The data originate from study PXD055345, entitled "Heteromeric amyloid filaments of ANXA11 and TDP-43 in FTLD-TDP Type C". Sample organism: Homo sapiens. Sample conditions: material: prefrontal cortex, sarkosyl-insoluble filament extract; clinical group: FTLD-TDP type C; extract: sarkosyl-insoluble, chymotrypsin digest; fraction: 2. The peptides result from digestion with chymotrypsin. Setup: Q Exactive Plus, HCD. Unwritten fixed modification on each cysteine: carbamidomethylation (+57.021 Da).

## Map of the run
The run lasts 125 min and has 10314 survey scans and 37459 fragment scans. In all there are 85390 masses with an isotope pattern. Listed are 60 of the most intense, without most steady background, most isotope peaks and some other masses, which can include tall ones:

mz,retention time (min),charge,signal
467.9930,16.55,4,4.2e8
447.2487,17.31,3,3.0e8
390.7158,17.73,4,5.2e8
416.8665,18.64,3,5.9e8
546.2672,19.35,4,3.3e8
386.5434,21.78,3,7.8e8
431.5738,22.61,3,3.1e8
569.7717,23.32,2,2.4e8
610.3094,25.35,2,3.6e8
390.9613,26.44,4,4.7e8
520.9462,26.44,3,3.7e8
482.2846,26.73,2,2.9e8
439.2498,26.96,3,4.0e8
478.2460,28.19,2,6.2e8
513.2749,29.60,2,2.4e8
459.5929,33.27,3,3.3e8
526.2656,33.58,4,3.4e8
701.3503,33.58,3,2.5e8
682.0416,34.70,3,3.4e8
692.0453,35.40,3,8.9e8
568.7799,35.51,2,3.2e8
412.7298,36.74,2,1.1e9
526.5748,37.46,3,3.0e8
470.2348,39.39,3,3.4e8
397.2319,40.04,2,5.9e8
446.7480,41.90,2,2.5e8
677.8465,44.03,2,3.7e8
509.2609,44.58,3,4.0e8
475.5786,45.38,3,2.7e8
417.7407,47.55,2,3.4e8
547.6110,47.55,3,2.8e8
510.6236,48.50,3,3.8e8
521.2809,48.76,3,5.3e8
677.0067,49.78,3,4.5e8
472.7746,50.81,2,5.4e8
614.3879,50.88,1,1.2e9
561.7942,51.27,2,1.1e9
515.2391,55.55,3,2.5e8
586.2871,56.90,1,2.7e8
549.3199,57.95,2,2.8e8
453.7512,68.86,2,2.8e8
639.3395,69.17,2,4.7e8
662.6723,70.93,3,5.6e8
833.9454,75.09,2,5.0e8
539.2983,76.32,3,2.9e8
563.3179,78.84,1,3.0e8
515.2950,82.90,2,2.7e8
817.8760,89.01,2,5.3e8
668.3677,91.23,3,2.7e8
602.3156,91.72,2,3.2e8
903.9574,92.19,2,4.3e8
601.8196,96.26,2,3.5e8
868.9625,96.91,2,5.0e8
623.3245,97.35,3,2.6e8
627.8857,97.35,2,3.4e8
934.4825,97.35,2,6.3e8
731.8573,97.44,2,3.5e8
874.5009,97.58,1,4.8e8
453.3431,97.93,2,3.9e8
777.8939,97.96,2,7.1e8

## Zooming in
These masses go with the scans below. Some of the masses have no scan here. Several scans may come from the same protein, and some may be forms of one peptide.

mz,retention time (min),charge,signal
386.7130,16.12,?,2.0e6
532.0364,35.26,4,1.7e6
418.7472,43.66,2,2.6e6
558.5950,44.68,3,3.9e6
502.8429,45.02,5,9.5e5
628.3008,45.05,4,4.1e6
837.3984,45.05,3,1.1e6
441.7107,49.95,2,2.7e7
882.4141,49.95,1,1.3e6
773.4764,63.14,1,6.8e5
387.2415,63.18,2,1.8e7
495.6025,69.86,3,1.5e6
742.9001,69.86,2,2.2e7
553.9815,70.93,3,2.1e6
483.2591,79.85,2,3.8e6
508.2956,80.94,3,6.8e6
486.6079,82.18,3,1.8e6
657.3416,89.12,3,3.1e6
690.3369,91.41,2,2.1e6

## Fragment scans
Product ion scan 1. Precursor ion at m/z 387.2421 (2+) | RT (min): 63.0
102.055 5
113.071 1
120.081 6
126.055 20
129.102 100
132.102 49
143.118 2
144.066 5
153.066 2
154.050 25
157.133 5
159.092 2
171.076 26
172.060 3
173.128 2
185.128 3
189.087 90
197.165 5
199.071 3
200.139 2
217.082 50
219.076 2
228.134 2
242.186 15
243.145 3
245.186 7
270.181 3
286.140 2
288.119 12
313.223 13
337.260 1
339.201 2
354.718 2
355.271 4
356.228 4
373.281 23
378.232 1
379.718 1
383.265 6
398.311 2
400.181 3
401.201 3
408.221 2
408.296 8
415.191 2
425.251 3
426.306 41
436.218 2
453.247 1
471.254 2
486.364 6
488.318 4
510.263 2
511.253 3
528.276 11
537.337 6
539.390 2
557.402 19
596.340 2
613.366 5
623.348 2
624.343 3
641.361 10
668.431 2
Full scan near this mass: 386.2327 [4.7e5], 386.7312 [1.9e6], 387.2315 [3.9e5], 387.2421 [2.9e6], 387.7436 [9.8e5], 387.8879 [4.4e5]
Assignments: 132.102 [y(1)]; 245.186 [y(2)]; 373.281 [y(3)]; 486.364 [y(4)]; 557.402 [y(5)]; 217.082 [b(2)]; 288.119 [b(3)]; 401.201 [b(4)]; 355.271 [y(3)-H2O]; 668.431 [y(6)-H2O]; 199.071 [b(2)-H2O]; 189.087 [a(2)]; 378.232 [p-H2O++]; 157.133 [AI-CO internal]; 185.128 [AI internal]; 242.186 [IK internal]; 313.223 [AIK internal]; 426.306 [AIKI internal]; 102.055 [imm. E]
Peptide: SEAIKIL, 0.99

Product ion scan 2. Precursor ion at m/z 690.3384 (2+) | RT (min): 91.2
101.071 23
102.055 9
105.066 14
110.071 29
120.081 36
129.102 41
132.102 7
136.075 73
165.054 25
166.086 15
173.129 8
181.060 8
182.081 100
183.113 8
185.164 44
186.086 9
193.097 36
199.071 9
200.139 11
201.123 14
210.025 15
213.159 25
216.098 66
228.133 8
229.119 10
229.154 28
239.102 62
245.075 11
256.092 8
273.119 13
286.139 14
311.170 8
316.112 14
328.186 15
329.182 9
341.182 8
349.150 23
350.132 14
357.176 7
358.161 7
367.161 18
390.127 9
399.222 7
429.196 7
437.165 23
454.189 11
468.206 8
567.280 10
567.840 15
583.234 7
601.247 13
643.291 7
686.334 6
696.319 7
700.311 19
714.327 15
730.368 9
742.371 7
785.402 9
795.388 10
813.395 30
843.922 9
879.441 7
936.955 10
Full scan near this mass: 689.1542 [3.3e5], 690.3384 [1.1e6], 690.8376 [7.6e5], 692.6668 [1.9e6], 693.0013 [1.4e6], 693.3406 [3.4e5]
Assignments: 182.081 [y(1)]; 239.102 [y(2)]; 367.161 [y(3)]; 454.189 [y(4)]; 567.280 [y(5)]; 213.159 [b(2)]; 328.186 [b(3)]; 643.291 [b(6)]; 700.311 [b(7)]; 813.395 [b(8)]; 349.150 [y(3)-H2O]; 350.132 [y(3)-NH3]; 437.165 [y(4)-NH3]; 795.388 [b(8)-H2O]; 185.164 [a(2)]; 785.402 [a(8)]; 273.119 [SQG internal]; 286.139 [DGL internal]; 311.170 [LSQ-H2O internal]; 316.112 [DEA internal]; 329.182 [LSQ internal]; 357.176 [ADGL internal]; 358.161 [LDE internal]; 399.222 [DGLL internal]; 429.196 [LDEA internal]; 101.071 [imm. Q]; 102.055 [imm. E]; 136.075 [imm. Y]
Peptide: VLDEADGLLSQGY, 0.99

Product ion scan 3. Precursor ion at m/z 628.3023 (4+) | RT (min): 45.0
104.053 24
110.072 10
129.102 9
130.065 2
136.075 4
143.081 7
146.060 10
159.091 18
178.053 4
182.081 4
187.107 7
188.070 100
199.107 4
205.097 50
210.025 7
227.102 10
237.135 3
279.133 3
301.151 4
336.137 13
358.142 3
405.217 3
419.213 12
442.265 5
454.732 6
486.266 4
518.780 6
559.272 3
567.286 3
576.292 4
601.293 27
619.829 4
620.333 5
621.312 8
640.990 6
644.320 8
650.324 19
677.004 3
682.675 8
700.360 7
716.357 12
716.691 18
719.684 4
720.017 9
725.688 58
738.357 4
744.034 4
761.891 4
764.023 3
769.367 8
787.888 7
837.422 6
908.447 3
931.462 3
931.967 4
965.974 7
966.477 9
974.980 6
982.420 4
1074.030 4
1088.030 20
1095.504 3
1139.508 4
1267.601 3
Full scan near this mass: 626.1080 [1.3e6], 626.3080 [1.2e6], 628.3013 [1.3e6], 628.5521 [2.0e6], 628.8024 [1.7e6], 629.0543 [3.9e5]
Assignments: 205.097 [y(1)]; 336.137 [y(2)]; 486.266 [b(4)]; 601.293 [b(5)]; 301.151 [b(5)++]; 700.360 [b(6)]; 837.422 [b(7)]; 419.213 [b(7)++]; 454.732 [b(8)++]; 518.780 [b(9)++]; 576.292 [b(10)++]; 761.891 [b(13)++]; 931.462 [b(17)++]; 621.312 [b(17)+++]; 974.980 [b(18)++]; 650.324 [b(18)+++]; 682.675 [b(19)+++]; 1088.030 [b(20)++]; 725.688 [b(20)+++]; 769.367 [b(21)+++]; 567.286 [b(10)-H2O++]; 965.974 [b(18)-H2O++]; 966.477 [b(18)-NH3++]; 199.107 [PE-CO internal]; 227.102 [PE internal]; 237.135 [VH internal]; 358.142 [PEM internal]; 104.053 [imm. M]; 110.072 [imm. H]; 159.091 [imm. W]; 931.967 [b(17)++ iso1]
Peptide: IRTDDVHAKDNTRPGANSPEMW, 0.99

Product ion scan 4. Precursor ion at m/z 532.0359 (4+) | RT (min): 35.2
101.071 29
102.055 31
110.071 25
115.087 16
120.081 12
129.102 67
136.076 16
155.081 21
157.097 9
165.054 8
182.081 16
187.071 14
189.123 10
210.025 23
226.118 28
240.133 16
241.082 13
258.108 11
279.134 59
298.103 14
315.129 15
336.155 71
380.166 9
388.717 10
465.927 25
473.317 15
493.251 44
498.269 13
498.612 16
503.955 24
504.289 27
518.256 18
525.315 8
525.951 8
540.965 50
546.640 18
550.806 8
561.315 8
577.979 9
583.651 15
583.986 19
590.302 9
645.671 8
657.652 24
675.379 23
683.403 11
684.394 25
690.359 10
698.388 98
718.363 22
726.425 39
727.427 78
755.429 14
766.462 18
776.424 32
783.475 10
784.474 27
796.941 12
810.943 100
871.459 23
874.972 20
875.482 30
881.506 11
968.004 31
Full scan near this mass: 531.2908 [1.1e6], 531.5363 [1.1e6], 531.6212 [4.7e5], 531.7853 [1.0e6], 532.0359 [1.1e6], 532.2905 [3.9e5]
Assignments: 473.317 [y(4)]; 675.379 [y(6)]; 776.424 [y(7)]; 388.717 [y(7)++]; 875.482 [y(8)]; 550.806 [y(10)++]; 796.941 [y(14)++]; 101.071 [imm. Q]; 110.071 [imm. H]
Peptide: INRM(+15.99)HNQIPQVTSDGKRL picked at isotope +2, 0.85

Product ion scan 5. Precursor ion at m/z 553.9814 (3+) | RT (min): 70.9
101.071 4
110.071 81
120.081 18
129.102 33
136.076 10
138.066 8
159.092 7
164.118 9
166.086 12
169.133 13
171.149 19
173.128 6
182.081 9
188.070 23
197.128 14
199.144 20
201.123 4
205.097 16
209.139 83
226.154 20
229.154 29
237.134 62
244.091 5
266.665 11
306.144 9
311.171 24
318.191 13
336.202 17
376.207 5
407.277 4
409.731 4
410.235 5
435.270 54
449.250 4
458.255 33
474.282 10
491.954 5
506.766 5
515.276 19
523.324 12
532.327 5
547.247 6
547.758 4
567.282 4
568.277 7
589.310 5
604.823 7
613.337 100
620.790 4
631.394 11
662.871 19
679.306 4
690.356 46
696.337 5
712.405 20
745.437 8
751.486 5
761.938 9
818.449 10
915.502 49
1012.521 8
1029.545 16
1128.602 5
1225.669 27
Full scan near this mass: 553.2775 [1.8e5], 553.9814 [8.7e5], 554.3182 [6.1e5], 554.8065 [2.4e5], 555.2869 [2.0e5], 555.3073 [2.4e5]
Assignments: 205.097 [y(1)]; 474.282 [y(3)]; 589.310 [y(4)]; 690.356 [y(5)]; 818.449 [y(6)]; 409.731 [y(6)++]; 915.502 [y(7)]; 458.255 [y(7)++]; 1029.545 [y(8)]; 515.276 [y(8)++]; 1225.669 [y(10)]; 613.337 [y(10)++]; 662.871 [y(11)++]; 712.405 [y(12)++]; 761.938 [y(13)++]; 237.134 [b(2)]; 336.202 [b(3)]; 435.270 [b(4)]; 532.327 [b(5)]; 266.665 [b(5)++]; 631.394 [b(6)]; 745.437 [b(7)]; 449.250 [y(7)-H2O++]; 1012.521 [y(8)-NH3]; 506.766 [y(8)-NH3++]; 604.823 [y(10)-NH3++]; 318.191 [b(3)-H2O]; 209.139 [a(2)]; 407.277 [a(4)]; 169.133 [VP-CO internal]; 171.149 [VV-CO internal]; 197.128 [VP internal]; 199.144 [VV internal]; 226.154 [PK internal]; 311.171 [PVN internal]; 110.071 [imm. H]; 159.092 [imm. W]
Peptide: HVVVPVNPKTDRLW, 0.99

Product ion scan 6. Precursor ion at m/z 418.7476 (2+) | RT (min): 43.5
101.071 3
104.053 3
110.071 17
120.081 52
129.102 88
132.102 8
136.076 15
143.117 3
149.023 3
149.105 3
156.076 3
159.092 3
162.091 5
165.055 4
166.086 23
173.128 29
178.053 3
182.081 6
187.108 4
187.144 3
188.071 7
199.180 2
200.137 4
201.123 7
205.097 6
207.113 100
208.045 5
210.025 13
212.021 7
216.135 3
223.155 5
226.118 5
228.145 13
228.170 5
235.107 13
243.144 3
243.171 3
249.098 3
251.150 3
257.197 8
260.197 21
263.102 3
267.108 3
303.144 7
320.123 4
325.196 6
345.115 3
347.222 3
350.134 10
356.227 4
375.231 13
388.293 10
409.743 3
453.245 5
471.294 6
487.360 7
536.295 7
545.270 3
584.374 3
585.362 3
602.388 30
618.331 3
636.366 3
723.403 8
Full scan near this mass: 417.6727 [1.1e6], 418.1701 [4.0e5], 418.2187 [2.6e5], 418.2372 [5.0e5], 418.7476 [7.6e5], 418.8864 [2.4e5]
Assignments: 132.102 [y(1)]; 260.197 [y(2)]; 388.293 [y(3)]; 487.360 [y(4)]; 602.388 [y(5)]; 375.231 [y(6)++]; 235.107 [b(2)]; 350.134 [b(3)]; 243.171 [y(2)-NH3]; 584.374 [y(5)-H2O]; 585.362 [y(5)-NH3]; 207.113 [a(2)]; 409.743 [p-H2O++]; 228.170 [VK internal]; 257.197 [KK internal]; 263.102 [FD internal]; 471.294 [DVKK internal]; 120.081 [imm. F]
Peptide: SFDVKKL, 0.99

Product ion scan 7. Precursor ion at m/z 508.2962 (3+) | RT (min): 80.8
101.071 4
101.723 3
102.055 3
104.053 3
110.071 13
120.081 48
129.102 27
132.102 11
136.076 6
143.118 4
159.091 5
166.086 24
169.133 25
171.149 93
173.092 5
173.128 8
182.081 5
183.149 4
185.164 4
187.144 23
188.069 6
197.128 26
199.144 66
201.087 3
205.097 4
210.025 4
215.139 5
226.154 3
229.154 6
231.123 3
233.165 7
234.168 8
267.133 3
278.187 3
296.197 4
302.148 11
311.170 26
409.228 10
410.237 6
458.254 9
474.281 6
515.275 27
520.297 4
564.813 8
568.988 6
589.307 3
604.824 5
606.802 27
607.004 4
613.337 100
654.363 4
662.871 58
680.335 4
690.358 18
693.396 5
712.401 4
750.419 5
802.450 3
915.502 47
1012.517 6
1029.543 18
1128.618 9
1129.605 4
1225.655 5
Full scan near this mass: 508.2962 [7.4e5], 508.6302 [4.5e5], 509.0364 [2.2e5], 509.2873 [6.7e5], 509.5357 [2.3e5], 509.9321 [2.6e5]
Relative to scan 5, this peptide measures about 137.06 Da lighter. Recurring here: scan 5's y(7), y(7)++, y(8), y(8)++, y(10), y(10)++, y(11)++ and y(12)++. Moved by the same mass: that scan's b(3) to 199.144 (b(2) here).
Assignments: 205.097 [y(1)]; 474.281 [y(3)]; 589.307 [y(4)]; 690.358 [y(5)]; 915.502 [y(7)]; 458.254 [y(7)++]; 1029.543 [y(8)]; 515.275 [y(8)++]; 1128.618 [y(9)]; 564.813 [y(9)++]; 1225.655 [y(10)]; 613.337 [y(10)++]; 409.228 [y(10)+++]; 662.871 [y(11)++]; 712.401 [y(12)++]; 199.144 [b(2)]; 1012.517 [y(8)-NH3]; 604.824 [y(10)-NH3++]; 654.363 [y(11)-NH3++]; 171.149 [a(2)]; 169.133 [VP-CO internal]; 197.128 [VP internal]; 226.154 [PK internal]; 296.197 [VVP internal]; 311.170 [PVN internal]; 410.237 [VPVN internal]; 159.091 [imm. W]
Peptide: VVVPVNPKTDRLW, 0.99

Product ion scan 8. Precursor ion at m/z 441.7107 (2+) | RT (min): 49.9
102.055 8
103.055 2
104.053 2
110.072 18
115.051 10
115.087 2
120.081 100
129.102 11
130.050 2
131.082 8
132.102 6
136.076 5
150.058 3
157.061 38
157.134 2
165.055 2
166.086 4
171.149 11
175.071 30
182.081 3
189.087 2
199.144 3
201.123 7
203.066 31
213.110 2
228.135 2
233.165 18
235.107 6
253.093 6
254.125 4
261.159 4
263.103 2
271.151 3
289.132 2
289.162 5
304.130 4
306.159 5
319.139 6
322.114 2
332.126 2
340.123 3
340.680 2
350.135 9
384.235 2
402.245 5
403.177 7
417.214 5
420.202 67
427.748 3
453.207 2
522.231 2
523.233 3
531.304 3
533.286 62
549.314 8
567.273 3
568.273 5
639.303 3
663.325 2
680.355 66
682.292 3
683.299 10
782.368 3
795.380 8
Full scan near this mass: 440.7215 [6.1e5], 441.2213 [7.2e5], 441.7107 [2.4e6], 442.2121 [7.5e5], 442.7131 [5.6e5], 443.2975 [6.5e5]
Assignments: 150.058 [y(1)]; 306.159 [y(2)]; 420.202 [y(3)]; 533.286 [y(4)]; 680.355 [y(5)]; 340.680 [y(5)++]; 795.380 [y(6)]; 203.066 [b(2)]; 350.135 [b(3)]; 289.132 [y(2)-NH3]; 403.177 [y(3)-NH3]; 663.325 [y(5)-NH3]; 332.126 [b(3)-H2O]; 175.071 [a(2)]; 228.135 [IN internal]; 233.165 [FI-CO internal]; 235.107 [DF-CO internal]; 261.159 [FI internal]; 263.103 [DF internal]; 271.151 [NR internal]; 384.235 [INR internal]; 531.304 [FINR internal]; 104.053 [imm. M]; 120.081 [imm. F]
Peptide: SDFINRM, 0.99

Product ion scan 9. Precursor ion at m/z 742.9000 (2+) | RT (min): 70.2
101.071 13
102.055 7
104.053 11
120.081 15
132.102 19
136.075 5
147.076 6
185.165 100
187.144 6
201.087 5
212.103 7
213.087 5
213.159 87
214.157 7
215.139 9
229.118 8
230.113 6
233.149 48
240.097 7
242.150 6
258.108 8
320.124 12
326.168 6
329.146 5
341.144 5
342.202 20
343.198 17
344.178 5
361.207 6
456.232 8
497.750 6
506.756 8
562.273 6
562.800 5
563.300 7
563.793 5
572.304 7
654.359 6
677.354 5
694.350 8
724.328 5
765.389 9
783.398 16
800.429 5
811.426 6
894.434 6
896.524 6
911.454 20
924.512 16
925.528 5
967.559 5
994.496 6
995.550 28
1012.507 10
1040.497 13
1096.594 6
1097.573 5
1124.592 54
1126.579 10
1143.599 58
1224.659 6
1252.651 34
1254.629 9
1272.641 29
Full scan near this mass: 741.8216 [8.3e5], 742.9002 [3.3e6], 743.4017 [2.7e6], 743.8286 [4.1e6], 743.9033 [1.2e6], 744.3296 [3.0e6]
Assignments: 132.102 [y(1)]; 233.149 [y(2)]; 361.207 [y(3)]; 1143.599 [y(10)]; 572.304 [y(10)++]; 1272.641 [y(11)]; 213.159 [b(2)]; 342.202 [b(3)]; 811.426 [b(7)]; 924.512 [b(8)]; 995.550 [b(9)]; 1124.592 [b(10)]; 562.800 [b(10)++]; 1252.651 [b(11)]; 677.354 [b(12)++]; 215.139 [y(2)-H2O]; 343.198 [y(3)-H2O]; 344.178 [y(3)-NH3]; 1126.579 [y(10)-NH3]; 563.300 [y(10)-H2O++]; 563.793 [y(10)-NH3++]; 1254.629 [y(11)-H2O]; 185.165 [a(2)]; 896.524 [a(8)]; 967.559 [a(9)]; 1096.594 [a(10)]; 1224.659 [a(11)]; 201.087 [AE internal]; 212.103 [QT-H2O internal]; 229.118 [VE internal]; 230.113 [QT internal]; 240.097 [EQ-H2O internal]; 258.108 [EQ internal]; 326.168 [VEP internal]; 329.146 [AEQ internal]; 654.359 [PSRELA internal]; 101.071 [imm. Q]; 102.055 [imm. E]
Peptide: IVEPSRELAEQTL, 0.99

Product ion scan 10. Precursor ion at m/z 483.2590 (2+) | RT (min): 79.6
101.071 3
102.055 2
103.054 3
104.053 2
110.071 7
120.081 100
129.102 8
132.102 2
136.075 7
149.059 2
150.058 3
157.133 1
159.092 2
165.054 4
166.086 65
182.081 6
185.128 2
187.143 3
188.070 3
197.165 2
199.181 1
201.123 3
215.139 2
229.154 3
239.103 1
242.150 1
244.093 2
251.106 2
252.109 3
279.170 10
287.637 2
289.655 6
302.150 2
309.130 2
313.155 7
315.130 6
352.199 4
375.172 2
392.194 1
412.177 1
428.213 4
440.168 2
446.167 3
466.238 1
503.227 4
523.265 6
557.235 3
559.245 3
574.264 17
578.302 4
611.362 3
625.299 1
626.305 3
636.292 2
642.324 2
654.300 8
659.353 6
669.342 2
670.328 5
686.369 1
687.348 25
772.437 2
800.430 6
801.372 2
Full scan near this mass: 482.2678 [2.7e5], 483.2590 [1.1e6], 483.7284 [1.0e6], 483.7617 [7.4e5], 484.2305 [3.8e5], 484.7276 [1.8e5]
Assignments: 166.086 [y(1)]; 279.170 [y(2)]; 375.172 [b(3)]; 503.227 [b(4)]; 574.264 [b(5)]; 287.637 [b(5)++]; 687.348 [b(6)]; 800.430 [b(7)]; 557.235 [b(5)-NH3]; 669.342 [b(6)-H2O]; 670.328 [b(6)-NH3]; 659.353 [a(6)]; 772.437 [a(7)]; 157.133 [AI-CO internal]; 185.128 [AI internal]; 244.093 [DQ internal]; 315.130 [DQA internal]; 428.213 [DQAI internal]; 446.167 [MDQA internal]; 101.071 [imm. Q]; 104.053 [imm. M]; 120.081 [imm. F]
Peptide: KMDQAIIF, 0.99

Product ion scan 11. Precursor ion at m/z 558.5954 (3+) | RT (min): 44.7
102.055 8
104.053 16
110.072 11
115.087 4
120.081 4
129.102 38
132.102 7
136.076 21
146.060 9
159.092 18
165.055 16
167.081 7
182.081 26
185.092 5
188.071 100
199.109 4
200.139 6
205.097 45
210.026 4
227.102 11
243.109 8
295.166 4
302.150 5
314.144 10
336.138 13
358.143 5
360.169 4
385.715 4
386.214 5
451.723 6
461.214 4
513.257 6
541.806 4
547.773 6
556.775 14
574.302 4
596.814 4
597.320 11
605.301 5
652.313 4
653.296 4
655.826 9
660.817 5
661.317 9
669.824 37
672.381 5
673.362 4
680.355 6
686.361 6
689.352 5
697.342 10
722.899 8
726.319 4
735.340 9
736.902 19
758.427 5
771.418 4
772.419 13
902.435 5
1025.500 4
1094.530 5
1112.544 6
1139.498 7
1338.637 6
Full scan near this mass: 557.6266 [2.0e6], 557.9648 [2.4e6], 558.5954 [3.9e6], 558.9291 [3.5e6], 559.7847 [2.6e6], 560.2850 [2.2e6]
Against scan 3, this peptide measures about 836.42 Da lighter. The peaks in common include that scan's y(1) and y(2). Shifted by that mass, divided by the ion's charge: that scan's b(17)++ to 513.257 (b(10)++ here), b(18)++ to 556.775 (b(11)++ here), b(20)++ to 669.824 (b(13)++ here).
Assignments: 205.097 [y(1)]; 336.138 [y(2)]; 200.139 [b(2)]; 686.361 [b(6)]; 513.257 [b(10)++]; 1112.544 [b(11)]; 556.775 [b(11)++]; 605.301 [b(12)++]; 1338.637 [b(13)]; 669.824 [b(13)++]; 735.340 [b(14)++]; 1094.530 [b(11)-H2O]; 547.773 [b(11)-H2O++]; 660.817 [b(13)-H2O++]; 243.109 [GAN internal]; 358.143 [PEM internal]; 102.055 [imm. E]; 104.053 [imm. M]; 159.092 [imm. W]
Peptide: AKDNTRPGANSPEMW, 0.99

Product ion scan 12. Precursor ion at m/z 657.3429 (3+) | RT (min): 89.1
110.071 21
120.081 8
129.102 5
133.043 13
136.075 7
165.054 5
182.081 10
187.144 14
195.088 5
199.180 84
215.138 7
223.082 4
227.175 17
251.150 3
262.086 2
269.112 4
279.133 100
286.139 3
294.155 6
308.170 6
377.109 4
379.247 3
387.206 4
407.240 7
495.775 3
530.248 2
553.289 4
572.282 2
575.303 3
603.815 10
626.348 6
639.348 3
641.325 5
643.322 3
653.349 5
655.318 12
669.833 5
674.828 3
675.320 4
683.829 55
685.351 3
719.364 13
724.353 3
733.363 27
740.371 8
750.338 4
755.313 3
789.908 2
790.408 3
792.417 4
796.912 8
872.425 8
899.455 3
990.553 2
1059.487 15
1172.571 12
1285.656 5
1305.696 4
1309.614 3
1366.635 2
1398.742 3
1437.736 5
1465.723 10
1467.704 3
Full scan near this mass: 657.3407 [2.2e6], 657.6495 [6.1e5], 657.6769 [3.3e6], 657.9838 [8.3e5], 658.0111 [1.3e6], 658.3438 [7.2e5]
Assignments: 182.081 [y(1)]; 279.133 [y(2)]; 572.282 [y(5)]; 792.417 [y(15)++]; 872.425 [y(16)++]; 227.175 [b(2)]; 387.206 [b(3)]; 1285.656 [b(12)]; 1398.742 [b(13)]; 796.912 [b(15)++]; 199.180 [a(2)]; 195.088 [HG internal]; 251.150 [IH internal]; 262.086 [CT internal]; 286.139 [DVA internal]; 294.155 [HGV internal]; 308.170 [IHG internal]; 377.109 [CTD internal]; 407.240 [IHGV internal]; 110.071 [imm. H]; 133.043 [imm. C(cam)]; 136.075 [imm. Y]
Peptide: LICTDVAARGIDIHGVPY, 0.90

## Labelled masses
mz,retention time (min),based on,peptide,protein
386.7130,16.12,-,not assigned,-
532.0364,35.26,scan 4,INRM(+15.99)HNQIPQVTSDGKRL picked at isotope +2,DDX1
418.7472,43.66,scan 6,SFDVKKL,DDX1
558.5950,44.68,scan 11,AKDNTRPGANSPEMW,DDX1
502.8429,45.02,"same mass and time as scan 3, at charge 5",IRTDDVHAKDNTRPGANSPEMW,DDX1
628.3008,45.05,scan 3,IRTDDVHAKDNTRPGANSPEMW,DDX1
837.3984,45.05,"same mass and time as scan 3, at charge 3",IRTDDVHAKDNTRPGANSPEMW,DDX1
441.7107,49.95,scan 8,SDFINRM,DDX1
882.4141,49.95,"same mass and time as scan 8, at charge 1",SDFINRM,DDX1
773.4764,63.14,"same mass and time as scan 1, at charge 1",SEAIKIL,DDX1
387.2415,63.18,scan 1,SEAIKIL,DDX1
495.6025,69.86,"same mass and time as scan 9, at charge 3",IVEPSRELAEQTL,DDX1
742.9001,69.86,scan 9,IVEPSRELAEQTL,DDX1
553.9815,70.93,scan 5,HVVVPVNPKTDRLW,DDX1
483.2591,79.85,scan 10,KMDQAIIF,DDX1
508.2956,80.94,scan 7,VVVPVNPKTDRLW,DDX1
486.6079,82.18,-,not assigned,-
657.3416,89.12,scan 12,LICTDVAARGIDIHGVPY,DDX1
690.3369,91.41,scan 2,VLDEADGLLSQGY,DDX1

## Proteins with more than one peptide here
- Scans 1, 2, 3, 4, 5, 6, 7, 8, 9, 10, 11 and 12: 12 peptides of ATP-dependent RNA helicase DDX1 (DDX1, Q92499). These scans cover residues 291-303, 368-401, 412-418, 443-456, 464-492, 505-512 and 569-586 of its 740 residues.